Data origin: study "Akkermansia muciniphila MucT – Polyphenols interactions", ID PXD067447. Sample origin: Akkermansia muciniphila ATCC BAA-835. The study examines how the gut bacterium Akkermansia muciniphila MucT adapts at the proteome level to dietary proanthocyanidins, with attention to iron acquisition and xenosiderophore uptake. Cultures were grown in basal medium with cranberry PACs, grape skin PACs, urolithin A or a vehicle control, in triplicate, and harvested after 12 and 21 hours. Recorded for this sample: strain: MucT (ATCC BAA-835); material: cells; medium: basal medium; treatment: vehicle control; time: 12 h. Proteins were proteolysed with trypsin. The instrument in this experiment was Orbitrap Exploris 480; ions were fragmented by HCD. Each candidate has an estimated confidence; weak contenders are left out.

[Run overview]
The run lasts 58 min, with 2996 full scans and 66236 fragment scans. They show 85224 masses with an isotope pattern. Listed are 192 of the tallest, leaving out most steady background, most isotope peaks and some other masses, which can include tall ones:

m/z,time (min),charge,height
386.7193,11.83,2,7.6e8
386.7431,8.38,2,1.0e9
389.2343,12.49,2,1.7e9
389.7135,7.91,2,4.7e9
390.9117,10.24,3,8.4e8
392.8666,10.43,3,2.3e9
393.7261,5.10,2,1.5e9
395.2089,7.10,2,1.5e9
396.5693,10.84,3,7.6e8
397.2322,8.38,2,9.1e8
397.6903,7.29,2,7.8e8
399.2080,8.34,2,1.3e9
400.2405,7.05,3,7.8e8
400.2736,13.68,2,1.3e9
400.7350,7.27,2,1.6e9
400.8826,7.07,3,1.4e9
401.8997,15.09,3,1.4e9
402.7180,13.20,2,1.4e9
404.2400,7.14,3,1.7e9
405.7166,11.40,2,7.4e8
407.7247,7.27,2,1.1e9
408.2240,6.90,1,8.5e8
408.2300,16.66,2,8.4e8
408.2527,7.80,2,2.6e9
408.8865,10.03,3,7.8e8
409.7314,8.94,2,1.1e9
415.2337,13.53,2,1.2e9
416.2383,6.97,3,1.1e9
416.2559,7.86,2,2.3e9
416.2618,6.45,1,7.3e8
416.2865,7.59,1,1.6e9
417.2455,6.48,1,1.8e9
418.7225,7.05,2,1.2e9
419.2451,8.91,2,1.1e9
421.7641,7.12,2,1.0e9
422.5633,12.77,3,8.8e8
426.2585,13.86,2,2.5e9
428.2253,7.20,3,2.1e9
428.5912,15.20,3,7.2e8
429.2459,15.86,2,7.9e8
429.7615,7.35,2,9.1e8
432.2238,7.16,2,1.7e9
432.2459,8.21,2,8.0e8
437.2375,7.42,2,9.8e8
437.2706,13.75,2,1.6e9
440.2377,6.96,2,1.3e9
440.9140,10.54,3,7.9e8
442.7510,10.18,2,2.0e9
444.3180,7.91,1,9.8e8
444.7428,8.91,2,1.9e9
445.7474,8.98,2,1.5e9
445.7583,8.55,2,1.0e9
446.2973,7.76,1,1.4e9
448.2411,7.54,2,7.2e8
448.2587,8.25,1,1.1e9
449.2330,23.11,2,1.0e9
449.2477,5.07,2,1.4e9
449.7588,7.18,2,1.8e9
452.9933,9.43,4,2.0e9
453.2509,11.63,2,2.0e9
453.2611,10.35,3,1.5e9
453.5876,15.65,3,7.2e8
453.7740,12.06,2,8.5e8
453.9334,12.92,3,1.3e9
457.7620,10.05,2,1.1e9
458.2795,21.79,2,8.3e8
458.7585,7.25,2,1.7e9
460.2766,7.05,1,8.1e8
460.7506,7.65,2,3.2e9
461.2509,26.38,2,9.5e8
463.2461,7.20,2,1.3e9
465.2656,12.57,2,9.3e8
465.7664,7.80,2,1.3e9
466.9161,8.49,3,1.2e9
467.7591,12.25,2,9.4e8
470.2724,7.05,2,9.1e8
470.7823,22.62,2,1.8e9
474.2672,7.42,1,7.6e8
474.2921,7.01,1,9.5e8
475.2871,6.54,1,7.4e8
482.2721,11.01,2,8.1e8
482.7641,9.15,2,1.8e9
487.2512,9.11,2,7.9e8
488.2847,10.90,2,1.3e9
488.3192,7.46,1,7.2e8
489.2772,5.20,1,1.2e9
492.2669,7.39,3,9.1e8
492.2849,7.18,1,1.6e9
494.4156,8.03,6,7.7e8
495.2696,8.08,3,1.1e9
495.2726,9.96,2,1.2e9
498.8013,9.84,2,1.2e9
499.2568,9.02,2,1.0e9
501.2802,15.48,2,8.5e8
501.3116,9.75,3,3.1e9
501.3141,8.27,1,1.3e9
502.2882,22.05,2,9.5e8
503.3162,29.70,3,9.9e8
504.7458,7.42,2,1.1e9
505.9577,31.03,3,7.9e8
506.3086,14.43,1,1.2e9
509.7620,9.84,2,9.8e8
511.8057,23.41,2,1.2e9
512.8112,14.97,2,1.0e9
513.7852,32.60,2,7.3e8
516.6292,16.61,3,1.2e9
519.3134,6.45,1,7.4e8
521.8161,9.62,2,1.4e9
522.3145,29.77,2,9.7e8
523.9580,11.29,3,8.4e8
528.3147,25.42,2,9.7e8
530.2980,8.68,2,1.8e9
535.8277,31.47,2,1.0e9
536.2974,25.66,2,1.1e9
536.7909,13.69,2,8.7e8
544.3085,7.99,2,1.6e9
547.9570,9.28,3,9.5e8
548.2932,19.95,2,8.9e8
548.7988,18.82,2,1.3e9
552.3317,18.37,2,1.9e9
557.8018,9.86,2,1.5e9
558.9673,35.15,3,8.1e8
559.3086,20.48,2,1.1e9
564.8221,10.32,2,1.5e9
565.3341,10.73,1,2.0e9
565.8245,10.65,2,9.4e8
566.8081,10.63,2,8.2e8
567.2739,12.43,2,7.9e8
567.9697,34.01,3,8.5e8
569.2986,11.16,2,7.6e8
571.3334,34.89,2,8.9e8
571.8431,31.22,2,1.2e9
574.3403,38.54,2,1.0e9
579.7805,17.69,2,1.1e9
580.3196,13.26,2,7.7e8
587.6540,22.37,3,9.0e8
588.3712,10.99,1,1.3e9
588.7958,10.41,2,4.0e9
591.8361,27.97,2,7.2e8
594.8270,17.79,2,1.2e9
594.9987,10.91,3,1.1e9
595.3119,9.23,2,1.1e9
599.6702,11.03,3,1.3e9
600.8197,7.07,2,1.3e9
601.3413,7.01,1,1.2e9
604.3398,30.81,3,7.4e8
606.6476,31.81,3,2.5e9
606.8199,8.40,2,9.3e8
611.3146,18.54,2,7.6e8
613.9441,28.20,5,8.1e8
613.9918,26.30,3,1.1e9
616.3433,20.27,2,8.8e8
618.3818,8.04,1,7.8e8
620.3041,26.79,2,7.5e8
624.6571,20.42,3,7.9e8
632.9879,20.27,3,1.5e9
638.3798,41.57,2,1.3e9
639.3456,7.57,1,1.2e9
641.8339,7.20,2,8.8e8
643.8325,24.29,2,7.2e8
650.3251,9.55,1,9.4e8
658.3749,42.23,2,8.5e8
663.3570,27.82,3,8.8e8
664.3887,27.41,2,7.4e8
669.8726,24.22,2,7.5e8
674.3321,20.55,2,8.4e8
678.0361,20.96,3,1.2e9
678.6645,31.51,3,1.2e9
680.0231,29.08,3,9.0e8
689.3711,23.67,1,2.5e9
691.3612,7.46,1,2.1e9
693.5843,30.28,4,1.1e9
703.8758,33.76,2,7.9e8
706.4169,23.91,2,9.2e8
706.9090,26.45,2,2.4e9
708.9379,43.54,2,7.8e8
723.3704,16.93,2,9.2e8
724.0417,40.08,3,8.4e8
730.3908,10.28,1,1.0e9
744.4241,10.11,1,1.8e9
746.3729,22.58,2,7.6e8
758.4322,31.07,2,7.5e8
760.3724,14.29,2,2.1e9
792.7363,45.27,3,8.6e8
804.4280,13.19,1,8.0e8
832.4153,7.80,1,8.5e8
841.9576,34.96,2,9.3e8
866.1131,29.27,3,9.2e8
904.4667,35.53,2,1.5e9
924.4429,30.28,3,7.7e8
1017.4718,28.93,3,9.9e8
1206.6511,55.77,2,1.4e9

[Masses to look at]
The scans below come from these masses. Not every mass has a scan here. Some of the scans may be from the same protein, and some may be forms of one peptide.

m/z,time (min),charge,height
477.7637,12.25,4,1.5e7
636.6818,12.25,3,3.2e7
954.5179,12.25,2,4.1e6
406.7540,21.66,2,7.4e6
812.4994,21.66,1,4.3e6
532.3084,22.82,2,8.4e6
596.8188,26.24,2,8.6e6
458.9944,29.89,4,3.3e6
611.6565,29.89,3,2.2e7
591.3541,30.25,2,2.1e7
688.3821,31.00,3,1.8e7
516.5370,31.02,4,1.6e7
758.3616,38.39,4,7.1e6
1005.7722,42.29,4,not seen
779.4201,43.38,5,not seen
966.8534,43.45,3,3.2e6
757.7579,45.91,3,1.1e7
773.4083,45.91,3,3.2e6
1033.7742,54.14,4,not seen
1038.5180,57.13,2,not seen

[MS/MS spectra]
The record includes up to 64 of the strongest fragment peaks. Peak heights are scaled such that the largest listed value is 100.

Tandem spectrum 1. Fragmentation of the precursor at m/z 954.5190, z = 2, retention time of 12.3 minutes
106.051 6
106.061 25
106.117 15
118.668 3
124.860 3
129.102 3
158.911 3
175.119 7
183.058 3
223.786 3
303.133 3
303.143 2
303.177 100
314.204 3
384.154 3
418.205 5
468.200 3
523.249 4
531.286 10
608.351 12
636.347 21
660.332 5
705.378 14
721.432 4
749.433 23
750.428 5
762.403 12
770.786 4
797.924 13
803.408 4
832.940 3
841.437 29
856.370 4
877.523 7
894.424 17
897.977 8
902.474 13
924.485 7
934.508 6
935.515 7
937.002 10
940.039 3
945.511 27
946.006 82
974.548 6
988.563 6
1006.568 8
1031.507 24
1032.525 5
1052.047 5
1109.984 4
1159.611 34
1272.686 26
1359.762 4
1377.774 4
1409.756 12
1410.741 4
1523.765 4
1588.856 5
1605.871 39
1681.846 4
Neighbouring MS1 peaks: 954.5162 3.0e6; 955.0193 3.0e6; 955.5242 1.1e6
Ion assignments:
m/z 175.12: y1
m/z 303.18: y2
m/z 314.20: b3
m/z 418.21: y3
m/z 531.29: y4
m/z 608.35: a6
m/z 636.35: b6
m/z 660.33: y5
m/z 705.38: y11(2+)
m/z 721.43: a7
m/z 749.43: b7
m/z 762.40: y12(2+)
m/z 797.92: y13(2+)
m/z 841.44: y14(2+)
m/z 877.52: b8
m/z 897.98: y15(2+)
m/z 902.47: y7
m/z 945.51: parent-H2O(2+)
m/z 946.01: parent-NH3(2+)
m/z 988.56: b9-H2O
m/z 1006.57: b9
m/z 1031.51: y8
m/z 1159.61: y9
m/z 1272.69: y10
m/z 1359.76: b12-H2O
m/z 1377.77: b12
m/z 1409.76: y11
m/z 1523.77: y12
m/z 1588.86: b14-NH3
m/z 1605.87: b14
m/z 1681.85: y14
Assignment: LLSANHLKENKELDQR (secure, 99%)

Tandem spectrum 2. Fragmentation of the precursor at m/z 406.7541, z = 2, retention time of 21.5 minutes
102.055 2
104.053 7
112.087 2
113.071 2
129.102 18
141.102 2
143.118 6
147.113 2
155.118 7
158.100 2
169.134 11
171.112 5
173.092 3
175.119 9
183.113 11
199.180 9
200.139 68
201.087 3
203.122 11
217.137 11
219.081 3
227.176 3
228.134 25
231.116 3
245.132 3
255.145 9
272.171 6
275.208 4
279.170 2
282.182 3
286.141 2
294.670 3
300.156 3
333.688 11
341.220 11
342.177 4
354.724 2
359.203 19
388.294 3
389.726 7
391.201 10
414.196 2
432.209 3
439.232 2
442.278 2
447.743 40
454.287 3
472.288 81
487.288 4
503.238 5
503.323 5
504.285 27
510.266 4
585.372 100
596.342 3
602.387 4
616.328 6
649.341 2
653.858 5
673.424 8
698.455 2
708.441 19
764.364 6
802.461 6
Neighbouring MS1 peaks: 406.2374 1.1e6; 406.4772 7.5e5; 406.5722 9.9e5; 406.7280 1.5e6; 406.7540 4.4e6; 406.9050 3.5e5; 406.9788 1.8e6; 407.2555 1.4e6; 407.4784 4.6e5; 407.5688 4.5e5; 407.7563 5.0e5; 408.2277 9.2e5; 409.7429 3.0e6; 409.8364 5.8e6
Ion assignments:
m/z 112.09: R-NH3 immonium
m/z 175.12: y1
m/z 199.18: int LI-CO
m/z 200.14: a2
m/z 227.18: int LI
m/z 228.13: b2
m/z 255.15: y2-NH3
m/z 272.17: y2
m/z 341.22: b3
m/z 342.18: y3-NH3
m/z 359.20: y3
m/z 472.29: y4
m/z 585.37: y5
m/z 698.46: y6
Assignment: NLILSPR (secure, 99%)

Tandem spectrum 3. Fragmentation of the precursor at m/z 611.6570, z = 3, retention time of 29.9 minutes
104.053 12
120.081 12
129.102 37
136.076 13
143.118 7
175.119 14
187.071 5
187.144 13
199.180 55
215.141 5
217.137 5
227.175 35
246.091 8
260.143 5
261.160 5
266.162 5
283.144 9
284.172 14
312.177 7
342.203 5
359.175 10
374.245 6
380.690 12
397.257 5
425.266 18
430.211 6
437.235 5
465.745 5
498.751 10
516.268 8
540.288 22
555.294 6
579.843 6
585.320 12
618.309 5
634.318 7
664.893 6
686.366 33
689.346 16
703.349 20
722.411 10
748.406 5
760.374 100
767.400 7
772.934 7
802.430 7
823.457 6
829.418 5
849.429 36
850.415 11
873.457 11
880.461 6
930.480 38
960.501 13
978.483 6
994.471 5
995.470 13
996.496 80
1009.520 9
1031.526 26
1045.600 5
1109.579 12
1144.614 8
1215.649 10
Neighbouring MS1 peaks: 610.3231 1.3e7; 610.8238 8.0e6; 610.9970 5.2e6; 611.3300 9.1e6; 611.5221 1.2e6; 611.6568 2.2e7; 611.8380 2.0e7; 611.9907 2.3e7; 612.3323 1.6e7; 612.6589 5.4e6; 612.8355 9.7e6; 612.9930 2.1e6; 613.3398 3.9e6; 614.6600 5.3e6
Ion assignments:
m/z 104.05: M immonium
m/z 136.08: Y immonium
m/z 175.12: y1
m/z 187.14: int LT-CO
m/z 215.14: int LT
m/z 246.09: int NM
m/z 260.14: b2
m/z 312.18: y2
m/z 359.18: int NMI
m/z 380.69: y6(2+)
m/z 425.27: y3
m/z 430.21: int NMIA
m/z 437.24: y7(2+)
m/z 465.75: y8(2+)
m/z 516.27: y9(2+)
m/z 540.29: y4
m/z 618.31: b5
m/z 689.35: b6
m/z 703.35: y5
m/z 760.37: y6
m/z 802.43: b7
m/z 873.46: y7
m/z 930.48: y8
m/z 960.50: b9
m/z 1031.53: y9
m/z 1144.61: y10
m/z 1215.65: y11
Assignment: MKNMIALTGIGYDIHR (secure, 99%)
Apparently also in the isolation window: ILFYTGMIHK/2 at m/z 611.84, with b2 227.18, y2 284.17, b3 374.25, y3 397.26, y5 585.32, y6 686.37, y7 849.43, y8 996.50, y9 1109.58

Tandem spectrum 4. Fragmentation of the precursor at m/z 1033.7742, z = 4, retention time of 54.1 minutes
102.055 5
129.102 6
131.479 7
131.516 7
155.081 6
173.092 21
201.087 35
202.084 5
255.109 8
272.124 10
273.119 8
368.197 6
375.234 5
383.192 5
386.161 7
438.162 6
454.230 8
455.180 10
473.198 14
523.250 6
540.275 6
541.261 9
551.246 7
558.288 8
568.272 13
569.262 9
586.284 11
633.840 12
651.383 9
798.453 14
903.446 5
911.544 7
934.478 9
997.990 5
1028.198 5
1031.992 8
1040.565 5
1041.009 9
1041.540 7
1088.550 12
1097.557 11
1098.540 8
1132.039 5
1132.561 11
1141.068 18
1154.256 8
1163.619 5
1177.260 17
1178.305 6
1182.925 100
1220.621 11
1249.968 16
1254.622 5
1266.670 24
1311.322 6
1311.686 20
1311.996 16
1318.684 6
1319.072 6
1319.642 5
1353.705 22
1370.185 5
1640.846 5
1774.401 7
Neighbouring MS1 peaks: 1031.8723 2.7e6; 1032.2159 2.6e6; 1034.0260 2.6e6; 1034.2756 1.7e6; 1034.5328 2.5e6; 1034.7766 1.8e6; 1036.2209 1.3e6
Ion assignments:
m/z 102.06: E immonium
m/z 155.08: int PG
m/z 173.09: a2
m/z 201.09: b2
m/z 202.08: int NS
m/z 255.11: int ANS-H2O
m/z 272.12: b3
m/z 273.12: int ANS
m/z 375.23: y3
m/z 386.16: b4
m/z 455.18: b5-H2O
m/z 473.20: b5
m/z 558.29: a6
m/z 568.27: b6-H2O
m/z 569.26: b6-NH3
m/z 586.28: b6
m/z 633.84: y10(2+)
m/z 651.38: y5
m/z 798.45: y6
m/z 911.54: y7
m/z 1040.57: y8
m/z 1088.55: b20(2+)
m/z 1182.93: y32(3+)
m/z 1220.62: y33(3+)
m/z 1266.67: y10
m/z 1311.32: y36(3+)
m/z 1353.71: y11
m/z 1640.85: y14
Assignment: AEANSIPGLEILADRVQC[Propionamide]SHGSATSSISPEEIFYLLSR (outside chance, 30%)

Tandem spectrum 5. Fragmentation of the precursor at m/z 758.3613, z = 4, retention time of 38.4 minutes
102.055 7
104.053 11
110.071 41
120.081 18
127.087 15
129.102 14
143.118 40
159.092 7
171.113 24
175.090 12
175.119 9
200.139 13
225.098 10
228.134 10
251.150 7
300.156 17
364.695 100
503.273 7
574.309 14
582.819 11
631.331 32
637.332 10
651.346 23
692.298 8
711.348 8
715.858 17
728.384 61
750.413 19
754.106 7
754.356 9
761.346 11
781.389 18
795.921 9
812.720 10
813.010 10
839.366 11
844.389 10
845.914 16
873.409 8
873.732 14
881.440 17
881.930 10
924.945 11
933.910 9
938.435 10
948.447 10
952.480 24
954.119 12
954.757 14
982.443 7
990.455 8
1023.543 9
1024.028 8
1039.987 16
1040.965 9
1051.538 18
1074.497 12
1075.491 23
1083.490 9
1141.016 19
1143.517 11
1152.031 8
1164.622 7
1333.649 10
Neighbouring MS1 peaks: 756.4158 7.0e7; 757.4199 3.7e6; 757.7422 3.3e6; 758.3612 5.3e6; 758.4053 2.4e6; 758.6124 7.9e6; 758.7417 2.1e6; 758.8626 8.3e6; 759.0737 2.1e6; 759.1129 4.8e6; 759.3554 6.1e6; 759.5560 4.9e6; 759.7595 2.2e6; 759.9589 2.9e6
Ion assignments:
m/z 102.06: E immonium
m/z 104.05: M immonium
m/z 110.07: H immonium
m/z 143.12: a2
m/z 159.09: W immonium
m/z 171.11: b2
m/z 175.12: y1
m/z 225.10: int SH
m/z 251.15: int HI
m/z 300.16: b3
m/z 364.70: y7(2+)
m/z 503.27: y4
m/z 574.31: y5
m/z 582.82: y11(2+)
m/z 631.33: y6
m/z 637.33: b6
m/z 651.35: y12(2+)
m/z 711.35: y7-NH3
m/z 715.86: y13(2+)
m/z 728.38: y7
m/z 750.41: b7
m/z 754.11: parent-NH3(4+)
m/z 754.36: parent-NH3(4+) isotope
m/z 781.39: y14(2+)
m/z 844.39: y23(3+)
m/z 845.91: y15(2+)
m/z 873.41: y24(3+)
m/z 881.44: b8
m/z 924.95: y17(2+)
m/z 933.91: b17(2+)
m/z 952.48: b9
m/z 954.12: y26(3+)
m/z 982.44: y18(2+)
m/z 990.46: b18(2+)
m/z 1039.99: b19(2+)
m/z 1051.54: y10
m/z 1074.50: b20-H2O(2+)
m/z 1075.49: y20(2+)
m/z 1083.49: b20(2+)
m/z 1141.02: y21(2+)
m/z 1152.03: b21(2+)
m/z 1164.62: y11
Assignment: AVELSHIMADDSAEMEHLVSHPGAAWAR (secure, 99%)

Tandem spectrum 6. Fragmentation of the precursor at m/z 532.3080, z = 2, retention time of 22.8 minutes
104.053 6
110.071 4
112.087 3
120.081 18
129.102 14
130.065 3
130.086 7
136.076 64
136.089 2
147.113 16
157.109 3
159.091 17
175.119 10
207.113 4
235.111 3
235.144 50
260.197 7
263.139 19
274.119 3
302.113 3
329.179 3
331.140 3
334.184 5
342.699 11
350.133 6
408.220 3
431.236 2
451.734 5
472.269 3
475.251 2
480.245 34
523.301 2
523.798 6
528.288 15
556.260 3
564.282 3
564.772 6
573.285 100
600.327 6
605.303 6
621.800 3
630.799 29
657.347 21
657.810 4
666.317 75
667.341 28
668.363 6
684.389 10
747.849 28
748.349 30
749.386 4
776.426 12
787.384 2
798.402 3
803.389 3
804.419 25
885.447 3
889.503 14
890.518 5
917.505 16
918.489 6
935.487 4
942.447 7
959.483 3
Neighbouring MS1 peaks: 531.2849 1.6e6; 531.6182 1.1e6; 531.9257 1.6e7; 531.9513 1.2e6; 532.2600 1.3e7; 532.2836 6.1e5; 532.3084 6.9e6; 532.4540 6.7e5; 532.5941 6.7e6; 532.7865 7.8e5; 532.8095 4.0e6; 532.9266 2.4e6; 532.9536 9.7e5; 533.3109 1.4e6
Ion assignments:
m/z 104.05: M immonium
m/z 112.09: R-NH3 immonium
m/z 120.08: F immonium
m/z 129.10: y1-H2O
m/z 130.09: y1-NH3
m/z 147.11: y1
m/z 260.20: y2
m/z 329.18: b6(2+)
m/z 472.27: b4
m/z 523.30: parent-H2O(2+)
m/z 523.80: parent-NH3(2+)
m/z 600.33: b5
m/z 657.35: b6
m/z 776.43: a7
m/z 787.38: b7-NH3
m/z 804.42: b7
m/z 889.50: a8
m/z 917.51: b8
Assignment: RMIAQGFLK (secure, 99%)

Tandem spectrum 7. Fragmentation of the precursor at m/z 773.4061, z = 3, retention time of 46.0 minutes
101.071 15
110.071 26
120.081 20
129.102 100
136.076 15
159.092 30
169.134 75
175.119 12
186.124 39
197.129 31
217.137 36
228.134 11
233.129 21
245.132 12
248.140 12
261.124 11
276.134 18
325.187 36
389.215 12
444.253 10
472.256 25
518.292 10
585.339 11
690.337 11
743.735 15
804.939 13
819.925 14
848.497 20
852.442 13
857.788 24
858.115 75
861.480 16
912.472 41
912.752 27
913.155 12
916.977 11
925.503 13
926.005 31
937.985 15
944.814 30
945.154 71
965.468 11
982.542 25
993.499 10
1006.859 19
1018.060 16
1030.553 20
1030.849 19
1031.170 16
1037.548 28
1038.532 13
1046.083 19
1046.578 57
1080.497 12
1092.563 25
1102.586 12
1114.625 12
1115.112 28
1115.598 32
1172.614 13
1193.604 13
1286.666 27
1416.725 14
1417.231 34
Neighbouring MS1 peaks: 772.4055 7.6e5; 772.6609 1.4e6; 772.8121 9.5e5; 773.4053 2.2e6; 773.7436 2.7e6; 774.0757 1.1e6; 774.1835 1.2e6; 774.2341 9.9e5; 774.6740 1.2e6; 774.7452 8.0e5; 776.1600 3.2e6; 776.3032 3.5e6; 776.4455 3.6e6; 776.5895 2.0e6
Ion assignments:
m/z 101.07: Q immonium
m/z 110.07: H immonium
m/z 120.08: F immonium
m/z 175.12: y1
m/z 186.12: y3-H2O(2+)
m/z 217.14: a2
m/z 245.13: b2
m/z 518.29: y4
m/z 690.34: y6
m/z 937.99: y16(2+)
m/z 965.47: y8
m/z 993.50: y17-NH3(2+)
m/z 1037.55: y18(2+)
m/z 1080.50: y9
Assignment: MIAQGFLKHVLDQFGDETIR (probable, 90%)

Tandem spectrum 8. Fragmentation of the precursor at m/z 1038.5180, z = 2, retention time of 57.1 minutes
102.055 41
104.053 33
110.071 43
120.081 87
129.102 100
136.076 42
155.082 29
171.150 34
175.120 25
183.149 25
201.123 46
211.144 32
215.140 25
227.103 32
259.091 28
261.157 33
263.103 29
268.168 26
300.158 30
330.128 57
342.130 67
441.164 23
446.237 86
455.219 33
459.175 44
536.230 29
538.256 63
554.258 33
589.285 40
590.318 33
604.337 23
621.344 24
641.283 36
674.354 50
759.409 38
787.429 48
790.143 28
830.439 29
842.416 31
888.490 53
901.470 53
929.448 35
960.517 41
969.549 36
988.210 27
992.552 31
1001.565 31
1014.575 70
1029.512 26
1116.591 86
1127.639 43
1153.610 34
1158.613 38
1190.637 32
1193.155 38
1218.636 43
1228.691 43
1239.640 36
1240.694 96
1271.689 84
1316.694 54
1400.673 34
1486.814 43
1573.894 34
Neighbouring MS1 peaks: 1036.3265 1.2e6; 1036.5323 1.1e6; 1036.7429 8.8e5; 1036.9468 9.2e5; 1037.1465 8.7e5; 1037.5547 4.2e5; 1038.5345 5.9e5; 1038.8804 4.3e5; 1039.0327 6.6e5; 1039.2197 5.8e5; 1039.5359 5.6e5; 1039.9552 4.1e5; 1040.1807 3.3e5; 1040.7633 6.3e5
Ion assignments:
m/z 102.06: a1
m/z 104.05: M immonium
m/z 120.08: F immonium
m/z 263.10: y2
m/z 300.16: b3
m/z 342.13: int PED
m/z 759.41: b8
m/z 830.44: b9
m/z 901.47: b10
m/z 1014.58: b11
m/z 1029.51: parent-H2O(2+)
m/z 1127.64: b12
m/z 1240.69: b13-H2O
Assignment: EGIAAFAVAAILMPEDLTM[Oxidation]P (favoured, 75%); or EGIAAFAVAAILM[Oxidation]PEDLTMP (outside chance, 15%)
Apparently also in the isolation window: EAEELSAAQEVAAKISGLTVDLTLEVGQGGK/3 at m/z 1038.55, with y3 261.16, b3 330.13, y5 446.24, b4 459.18, y8 787.43, y10 1001.57, y11 1116.59, y15 1486.81

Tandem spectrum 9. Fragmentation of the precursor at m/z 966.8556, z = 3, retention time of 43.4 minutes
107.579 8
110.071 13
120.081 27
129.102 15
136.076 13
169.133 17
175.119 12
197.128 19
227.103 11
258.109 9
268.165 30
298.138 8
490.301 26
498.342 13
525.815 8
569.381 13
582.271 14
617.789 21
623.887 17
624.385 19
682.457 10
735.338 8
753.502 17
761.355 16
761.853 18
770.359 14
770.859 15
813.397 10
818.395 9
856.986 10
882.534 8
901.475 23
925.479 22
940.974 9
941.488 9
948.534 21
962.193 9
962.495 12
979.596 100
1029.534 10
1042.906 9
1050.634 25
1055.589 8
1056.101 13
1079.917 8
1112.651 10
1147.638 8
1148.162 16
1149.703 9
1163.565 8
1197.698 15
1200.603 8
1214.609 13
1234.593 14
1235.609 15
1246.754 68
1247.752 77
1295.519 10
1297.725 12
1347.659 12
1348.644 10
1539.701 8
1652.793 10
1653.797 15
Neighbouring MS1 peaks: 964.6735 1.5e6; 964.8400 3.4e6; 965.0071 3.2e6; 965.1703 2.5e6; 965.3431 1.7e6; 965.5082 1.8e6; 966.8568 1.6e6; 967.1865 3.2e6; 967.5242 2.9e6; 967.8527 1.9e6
Ion assignments:
m/z 110.07: H immonium
m/z 120.08: F immonium
m/z 169.13: int PV-CO
m/z 175.12: y1
m/z 197.13: int PV
m/z 227.10: int PE
m/z 268.17: int PVA
m/z 298.14: int APE
m/z 490.30: y9(2+)
m/z 498.34: y4
m/z 525.82: y10(2+)
m/z 569.38: y5
m/z 623.89: y12(2+)
m/z 624.39: y12(2+) isotope
m/z 682.46: y6
m/z 753.50: y7
m/z 761.36: b15-H2O(2+)
m/z 761.85: b15-NH3(2+)
m/z 770.36: b15(2+)
m/z 770.86: b15(2+) isotope
m/z 818.40: b16-NH3(2+)
m/z 882.53: y8
m/z 979.60: y9
m/z 1050.63: y10
m/z 1149.70: y11
m/z 1246.75: y12
m/z 1247.75: y12 isotope
m/z 1539.70: b15
m/z 1652.79: b16
m/z 1653.80: b16 isotope
Assignment: FGTPGNESLEHVEAALPVAPEALAPIIR (probable, 90%)

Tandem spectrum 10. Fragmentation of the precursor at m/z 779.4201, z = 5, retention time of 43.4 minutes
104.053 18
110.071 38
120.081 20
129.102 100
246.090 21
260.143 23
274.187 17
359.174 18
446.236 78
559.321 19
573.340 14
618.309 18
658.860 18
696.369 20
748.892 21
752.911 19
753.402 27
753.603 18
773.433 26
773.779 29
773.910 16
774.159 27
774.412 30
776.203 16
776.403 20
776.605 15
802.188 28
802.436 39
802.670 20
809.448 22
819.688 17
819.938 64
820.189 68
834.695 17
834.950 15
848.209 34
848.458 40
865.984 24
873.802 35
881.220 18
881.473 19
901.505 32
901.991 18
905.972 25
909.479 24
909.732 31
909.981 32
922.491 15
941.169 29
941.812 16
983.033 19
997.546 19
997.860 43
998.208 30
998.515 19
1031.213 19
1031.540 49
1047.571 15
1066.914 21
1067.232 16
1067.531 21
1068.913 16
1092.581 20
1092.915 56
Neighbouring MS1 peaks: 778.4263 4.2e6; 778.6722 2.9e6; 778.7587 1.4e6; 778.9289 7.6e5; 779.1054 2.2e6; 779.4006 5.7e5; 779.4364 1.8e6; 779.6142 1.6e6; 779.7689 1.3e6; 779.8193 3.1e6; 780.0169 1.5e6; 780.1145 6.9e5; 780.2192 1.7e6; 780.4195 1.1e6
Compared with scan 3, the neutral mass is about 2060.11 Da heavier. Shared peaks include scan 3's b2, b5 and b7.
Ion assignments:
m/z 104.05: M immonium
m/z 110.07: H immonium
m/z 120.08: F immonium
m/z 260.14: b2
m/z 359.17: int NMI
m/z 446.24: y4
m/z 559.32: y5
m/z 618.31: b5
m/z 696.37: y6
m/z 802.44: b7
m/z 909.48: y9
m/z 922.49: y17-NH3(2+)
m/z 997.55: y27(3+)
m/z 1031.21: y28(3+)
m/z 1031.54: y19-NH3(2+)
m/z 1068.91: y29(3+)
m/z 1092.58: y30(3+)
m/z 1092.92: y30(3+) isotope
Assignment: MKNMIALTGIGYDIHRFAEVPRPLM[Oxidation]LGGVHIPSSR (probable, 85%)

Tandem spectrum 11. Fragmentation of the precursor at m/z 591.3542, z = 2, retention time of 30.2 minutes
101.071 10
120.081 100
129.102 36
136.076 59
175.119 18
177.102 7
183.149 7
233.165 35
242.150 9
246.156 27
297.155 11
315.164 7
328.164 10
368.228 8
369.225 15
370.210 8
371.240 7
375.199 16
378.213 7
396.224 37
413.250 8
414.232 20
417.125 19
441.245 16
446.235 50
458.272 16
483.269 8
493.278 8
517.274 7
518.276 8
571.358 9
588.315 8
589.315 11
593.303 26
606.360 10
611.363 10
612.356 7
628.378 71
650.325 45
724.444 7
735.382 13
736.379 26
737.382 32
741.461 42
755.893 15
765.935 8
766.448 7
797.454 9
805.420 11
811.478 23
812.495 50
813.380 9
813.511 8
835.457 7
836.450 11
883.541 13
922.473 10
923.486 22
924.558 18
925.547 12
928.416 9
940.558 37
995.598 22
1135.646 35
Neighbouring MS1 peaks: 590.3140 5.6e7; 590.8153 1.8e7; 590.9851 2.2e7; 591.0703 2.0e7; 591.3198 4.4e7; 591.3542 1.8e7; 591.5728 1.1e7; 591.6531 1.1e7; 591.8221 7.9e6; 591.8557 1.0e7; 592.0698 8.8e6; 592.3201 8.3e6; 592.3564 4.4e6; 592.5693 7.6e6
Ion assignments:
m/z 101.07: a2
m/z 175.12: y1
m/z 242.15: b3
m/z 370.21: b5
m/z 371.24: y3
m/z 413.25: a6
m/z 441.25: b6
m/z 458.27: y4
m/z 571.36: y5
m/z 628.38: y6
m/z 724.44: b9
m/z 741.46: y7
m/z 812.50: y8
m/z 883.54: y9
m/z 940.56: y10
Assignment: GALGAALGISPVR (secure, 99%)
Apparently also in the isolation window: EGKVPLQTLRTPIDYGFAEAR/4 at m/z 591.07, with y2 246.16, y3 375.20, b4 414.23, y4 446.24, y5 593.30, y6 650.33, y8 928.42

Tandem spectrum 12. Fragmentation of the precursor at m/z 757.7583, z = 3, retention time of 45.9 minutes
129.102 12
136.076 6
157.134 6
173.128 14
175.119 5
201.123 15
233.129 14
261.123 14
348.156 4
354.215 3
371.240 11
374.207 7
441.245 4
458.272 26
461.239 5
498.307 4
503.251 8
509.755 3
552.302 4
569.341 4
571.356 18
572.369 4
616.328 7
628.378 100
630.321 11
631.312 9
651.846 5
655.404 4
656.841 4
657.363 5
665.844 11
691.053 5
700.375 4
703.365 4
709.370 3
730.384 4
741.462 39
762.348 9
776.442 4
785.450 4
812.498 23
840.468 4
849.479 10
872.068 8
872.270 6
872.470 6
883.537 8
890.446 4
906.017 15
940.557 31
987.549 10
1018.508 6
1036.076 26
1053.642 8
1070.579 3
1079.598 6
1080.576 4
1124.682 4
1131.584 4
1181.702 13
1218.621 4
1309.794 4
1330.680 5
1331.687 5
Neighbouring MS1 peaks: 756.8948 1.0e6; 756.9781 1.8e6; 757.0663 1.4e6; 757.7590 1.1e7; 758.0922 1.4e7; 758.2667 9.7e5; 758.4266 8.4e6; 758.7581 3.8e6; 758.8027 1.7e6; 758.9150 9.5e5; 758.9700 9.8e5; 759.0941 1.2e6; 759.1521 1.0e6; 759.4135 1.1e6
Relative to scan 11, this peptide measures about 1089.56 Da heavier. Recurring here: that scan's y3, y4, y5, y6, y7, y8, y9 and y10.
Ion assignments:
m/z 136.08: Y immonium
m/z 173.13: a2
m/z 175.12: y1
m/z 201.12: b2
m/z 233.13: int PY-CO
m/z 261.12: int PY
m/z 348.16: int SPY
m/z 354.22: y3-NH3
m/z 371.24: y3
m/z 374.21: int PYL
m/z 441.25: y4-NH3
m/z 458.27: y4
m/z 461.24: b4
m/z 503.25: int PYLE
m/z 571.36: y5
m/z 628.38: y6
m/z 631.31: int PYLEQ
m/z 655.40: y14(2+)
m/z 691.05: y20(3+)
m/z 703.37: b6
m/z 730.38: b14(2+)
m/z 741.46: y7
m/z 762.35: int PYLEQM
m/z 776.44: y16-NH3(2+)
m/z 812.50: y8
m/z 840.47: y17-H2O(2+)
m/z 849.48: y17(2+)
m/z 883.54: y9
m/z 906.02: y18(2+)
m/z 940.56: y10
m/z 987.55: y19(2+)
m/z 1036.08: y20(2+)
m/z 1053.64: y11
m/z 1070.58: y21-H2O(2+)
m/z 1079.60: y21(2+)
m/z 1124.68: y12
m/z 1181.70: y13
m/z 1218.62: b11
m/z 1309.79: y14
Assignment: ISPYLEQMKGALGAALGISPVR (secure, 99%)

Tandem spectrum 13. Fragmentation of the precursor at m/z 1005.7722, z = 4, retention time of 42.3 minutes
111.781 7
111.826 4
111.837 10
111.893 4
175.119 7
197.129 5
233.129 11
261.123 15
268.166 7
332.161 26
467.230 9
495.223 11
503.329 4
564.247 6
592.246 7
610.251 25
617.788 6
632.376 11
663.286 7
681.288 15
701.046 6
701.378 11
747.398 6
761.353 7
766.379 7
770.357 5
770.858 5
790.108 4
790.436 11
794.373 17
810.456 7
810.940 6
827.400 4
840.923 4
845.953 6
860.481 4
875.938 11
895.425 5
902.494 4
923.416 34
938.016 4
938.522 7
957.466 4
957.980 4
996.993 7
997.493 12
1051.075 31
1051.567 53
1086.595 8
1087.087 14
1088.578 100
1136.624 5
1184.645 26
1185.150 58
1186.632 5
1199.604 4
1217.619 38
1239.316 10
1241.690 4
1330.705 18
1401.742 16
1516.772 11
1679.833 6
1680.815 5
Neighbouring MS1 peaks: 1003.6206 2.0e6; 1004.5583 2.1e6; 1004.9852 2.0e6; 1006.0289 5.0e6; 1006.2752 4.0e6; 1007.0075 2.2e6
Against scan 9, the neutral mass is about 1121.51 Da heavier. Shared peaks include that scan's b15(2+) and y1. Shifted by that mass, divided by the ion's charge: scan 9's y9(2+) to 1051.08 (y19(2+) here), y10(2+) to 1086.60 (y20(2+) here), y12(2+) to 1184.65 (y22(2+) here).
Ion assignments:
m/z 175.12: y1
m/z 701.05: y19(3+)
m/z 701.38: y19(3+) isotope
m/z 761.35: b15-H2O(2+)
m/z 770.36: b15(2+)
m/z 770.86: b15(2+) isotope
m/z 790.11: y22(3+)
m/z 845.95: y15(2+)
m/z 902.49: y16(2+)
m/z 938.02: y17(2+)
m/z 938.52: y17(2+) isotope
m/z 1051.08: y19(2+)
m/z 1086.60: y20(2+)
m/z 1087.09: y20(2+) isotope
m/z 1184.65: y22(2+)
m/z 1185.15: y22(2+) isotope
Assignment: FGTPGNESLEHVEAALPVAPEALAPIIREHASMPEALR (uncertain, 60%)

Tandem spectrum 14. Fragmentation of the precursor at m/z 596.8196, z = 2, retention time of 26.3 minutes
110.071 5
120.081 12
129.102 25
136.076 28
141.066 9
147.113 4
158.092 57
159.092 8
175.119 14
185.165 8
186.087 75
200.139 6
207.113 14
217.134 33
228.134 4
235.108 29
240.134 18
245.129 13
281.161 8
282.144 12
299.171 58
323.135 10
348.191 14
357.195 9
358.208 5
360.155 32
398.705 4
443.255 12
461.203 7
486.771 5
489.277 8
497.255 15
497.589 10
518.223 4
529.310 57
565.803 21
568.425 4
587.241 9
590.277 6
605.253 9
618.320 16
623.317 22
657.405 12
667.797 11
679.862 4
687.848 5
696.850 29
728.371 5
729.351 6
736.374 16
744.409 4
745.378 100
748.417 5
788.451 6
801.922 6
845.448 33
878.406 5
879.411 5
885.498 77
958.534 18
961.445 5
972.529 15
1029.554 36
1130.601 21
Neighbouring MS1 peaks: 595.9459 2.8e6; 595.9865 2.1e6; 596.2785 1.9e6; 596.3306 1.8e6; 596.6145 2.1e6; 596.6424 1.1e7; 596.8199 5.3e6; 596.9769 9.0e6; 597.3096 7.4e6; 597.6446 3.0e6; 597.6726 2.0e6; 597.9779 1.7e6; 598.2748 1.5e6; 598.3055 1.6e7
Ion assignments:
m/z 136.08: Y immonium
m/z 158.09: y1-NH3
m/z 175.12: y1
m/z 207.11: a2
m/z 235.11: b2
m/z 348.19: b3
m/z 489.28: y4
m/z 618.32: y5
m/z 728.37: y6-H2O
m/z 729.35: y6-NH3
m/z 845.45: y7
m/z 958.53: y8
Assignment: YALVQELNSR (secure, 99%)
Apparently also in the isolation window: NAIPFDTGSPMKPSGIR/3 at m/z 596.64, with b2 186.09, b3 299.17, y5 529.31, y6 657.41, y8 885.50, y9 972.53, y10 1029.55, y11 1130.60

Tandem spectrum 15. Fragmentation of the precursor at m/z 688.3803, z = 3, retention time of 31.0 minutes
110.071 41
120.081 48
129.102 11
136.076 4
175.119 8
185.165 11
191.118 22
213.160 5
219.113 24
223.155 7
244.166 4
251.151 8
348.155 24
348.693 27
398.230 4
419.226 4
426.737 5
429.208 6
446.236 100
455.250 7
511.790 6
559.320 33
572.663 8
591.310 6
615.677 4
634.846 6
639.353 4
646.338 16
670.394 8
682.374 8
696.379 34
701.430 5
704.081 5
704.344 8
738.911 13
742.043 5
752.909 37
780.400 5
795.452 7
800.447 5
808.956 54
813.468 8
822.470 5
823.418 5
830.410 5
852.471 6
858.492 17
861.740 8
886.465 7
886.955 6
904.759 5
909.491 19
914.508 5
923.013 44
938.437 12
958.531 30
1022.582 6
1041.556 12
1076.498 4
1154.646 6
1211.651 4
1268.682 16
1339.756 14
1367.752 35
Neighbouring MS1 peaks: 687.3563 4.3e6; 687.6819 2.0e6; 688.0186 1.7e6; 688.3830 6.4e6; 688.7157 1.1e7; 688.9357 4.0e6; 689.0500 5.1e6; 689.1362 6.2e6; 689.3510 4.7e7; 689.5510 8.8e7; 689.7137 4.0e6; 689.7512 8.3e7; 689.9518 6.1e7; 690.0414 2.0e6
Relative to scan 10, this peptide measures about 1829.95 Da lighter. Recurring here: that scan's y4, y5, y6 and y9.
Ion assignments:
m/z 110.07: H immonium
m/z 120.08: F immonium
m/z 175.12: y1
m/z 191.12: a2
m/z 219.11: b2
m/z 223.16: int HI-CO
m/z 251.15: int HI
m/z 348.16: b3
m/z 348.69: y6(2+)
m/z 398.23: y7(2+)
m/z 426.74: y8(2+)
m/z 446.24: y4
m/z 455.25: y9(2+)
m/z 511.79: y10(2+)
m/z 559.32: y5
m/z 572.66: y16(3+)
m/z 615.68: y17(3+)
m/z 634.85: b12(2+)
m/z 639.35: y18(3+)
m/z 682.37: y13(2+)
m/z 696.38: y6
m/z 752.91: b14(2+)
m/z 780.40: b7-NH3
m/z 795.45: y7
m/z 800.45: b15-H2O(2+)
m/z 808.96: y15(2+)
m/z 852.47: y8
m/z 858.49: y16(2+)
m/z 909.49: y9
m/z 914.51: y17-NH3(2+)
m/z 923.01: y17(2+)
m/z 958.53: y18(2+)
m/z 1022.58: y10
m/z 1041.56: b9
m/z 1154.65: b10
m/z 1211.65: b11
m/z 1268.68: b12
m/z 1339.76: a13
m/z 1367.75: b13
Assignment: FAEVPRPLMLGGVHIPSSR (secure, 99%)

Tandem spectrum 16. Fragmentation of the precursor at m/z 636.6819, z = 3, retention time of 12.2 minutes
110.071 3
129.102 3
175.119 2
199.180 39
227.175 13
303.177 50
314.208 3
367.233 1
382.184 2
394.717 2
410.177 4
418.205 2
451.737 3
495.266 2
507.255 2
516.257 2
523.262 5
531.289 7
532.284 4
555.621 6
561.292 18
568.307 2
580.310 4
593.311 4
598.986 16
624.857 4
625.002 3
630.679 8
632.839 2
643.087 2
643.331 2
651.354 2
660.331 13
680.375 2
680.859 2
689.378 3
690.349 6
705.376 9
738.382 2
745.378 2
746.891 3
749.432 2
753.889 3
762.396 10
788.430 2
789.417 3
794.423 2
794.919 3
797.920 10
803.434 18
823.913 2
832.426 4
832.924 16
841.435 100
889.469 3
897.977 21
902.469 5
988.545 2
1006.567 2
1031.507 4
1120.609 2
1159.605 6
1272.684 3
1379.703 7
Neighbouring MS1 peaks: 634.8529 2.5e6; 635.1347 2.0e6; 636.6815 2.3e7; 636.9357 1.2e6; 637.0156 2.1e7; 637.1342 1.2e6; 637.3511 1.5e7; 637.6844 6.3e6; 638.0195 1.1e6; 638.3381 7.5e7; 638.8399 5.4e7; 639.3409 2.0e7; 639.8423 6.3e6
The same neutral mass as scan 1, in a different charge state and at about the same time. The peaks in common include scan 1's y8, y9, y10, y11(2+), y12(2+), y13(2+), y14(2+) and y15(2+).
Ion assignments:
m/z 110.07: H immonium
m/z 175.12: y1
m/z 199.18: a2
m/z 227.18: b2
m/z 303.18: y2
m/z 314.21: b3
m/z 367.23: b4-H2O
m/z 394.72: y6(2+)
m/z 410.18: int SANH
m/z 418.21: y3
m/z 451.74: y7(2+)
m/z 507.26: y8-H2O(2+)
m/z 516.26: y8(2+)
m/z 531.29: y4
m/z 532.28: y13(3+)
m/z 561.29: y14(3+)
m/z 580.31: y9(2+)
m/z 598.99: y15(3+)
m/z 624.86: b11(2+)
m/z 630.68: parent-H2O(3+)
m/z 660.33: y5
m/z 680.38: b12-H2O(2+)
m/z 680.86: b12-NH3(2+)
m/z 689.38: b12(2+)
m/z 705.38: y11(2+)
m/z 749.43: b7
m/z 753.89: y12-NH3(2+)
m/z 762.40: y12(2+)
m/z 788.43: y6
m/z 794.42: b14-H2O(2+)
m/z 794.92: b14-NH3(2+)
m/z 797.92: y13(2+)
m/z 803.43: b14(2+)
m/z 832.43: y14-H2O(2+)
m/z 832.92: y14-NH3(2+)
m/z 841.44: y14(2+)
m/z 889.47: y15-NH3(2+)
m/z 897.98: y15(2+)
m/z 902.47: y7
m/z 1006.57: b9
m/z 1031.51: y8
m/z 1120.61: b10
m/z 1159.61: y9
m/z 1272.68: y10
Assignment: LLSANHLKENKELDQR (secure, 99%)

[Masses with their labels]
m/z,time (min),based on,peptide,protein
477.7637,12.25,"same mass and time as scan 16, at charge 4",LLSANHLKENKELDQR,SufBD protein (B2UNV7)
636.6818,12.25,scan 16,LLSANHLKENKELDQR,SufBD protein (B2UNV7)
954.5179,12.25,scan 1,LLSANHLKENKELDQR,SufBD protein (B2UNV7)
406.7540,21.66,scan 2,NLILSPR,SufBD protein (B2UNV7)
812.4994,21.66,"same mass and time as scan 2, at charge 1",NLILSPR,SufBD protein (B2UNV7)
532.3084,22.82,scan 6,RMIAQGFLK,SufBD protein (B2UNV7)
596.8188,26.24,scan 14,YALVQELNSR,SufBD protein (B2UNV7)
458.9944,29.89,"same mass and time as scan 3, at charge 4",MKNMIALTGIGYDIHR,ispF
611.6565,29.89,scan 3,MKNMIALTGIGYDIHR,ispF
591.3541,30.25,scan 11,GALGAALGISPVR,ispF
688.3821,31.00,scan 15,FAEVPRPLMLGGVHIPSSR,ispF
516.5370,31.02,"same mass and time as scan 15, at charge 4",FAEVPRPLMLGGVHIPSSR,ispF
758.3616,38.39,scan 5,AVELSHIMADDSAEMEHLVSHPGAAWAR,SufBD protein (B2UNV7)
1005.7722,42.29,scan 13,FGTPGNESLEHVEAALPVAPEALAPIIREHASMPEALR (uncertain),"SufBD protein (B2UNV7), if the peptide is right"
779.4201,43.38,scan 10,MKNMIALTGIGYDIHRFAEVPRPLM[Oxidation]LGGVHIPSSR,ispF
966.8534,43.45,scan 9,FGTPGNESLEHVEAALPVAPEALAPIIR,SufBD protein (B2UNV7)
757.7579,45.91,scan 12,ISPYLEQMKGALGAALGISPVR,ispF
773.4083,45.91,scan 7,MIAQGFLKHVLDQFGDETIR,SufBD protein (B2UNV7)
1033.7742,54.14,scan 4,AEANSIPGLEILADRVQC[Propionamide]SHGSATSSISPEEIFYLLSR (only a guess),"SufBD protein (B2UNV7), if the peptide is right"
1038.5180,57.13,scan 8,EGIAAFAVAAILMPEDLTM[Oxidation]P (site uncertain),ispF

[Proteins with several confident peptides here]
- Scans 1, 2, 5, 6, 7, 9, 14 and 16: 7 peptides of SufBD protein (Amuc_0489, B2UNV7). These scans cover residues 45-72, 216-225, 228-255, 271-286, 335-341 and 388-408 of its 417 residues. Scans 4 and 13 may belong here too.
- Scans 3, 8, 10, 11, 12 and 15: 6 peptides of 2-C-methyl-D-erythritol 2,4-cyclodiphosphate synthase (ispF, B2URI3). These scans cover residues 1-35, 111-132 and 150-169 of its 169 residues.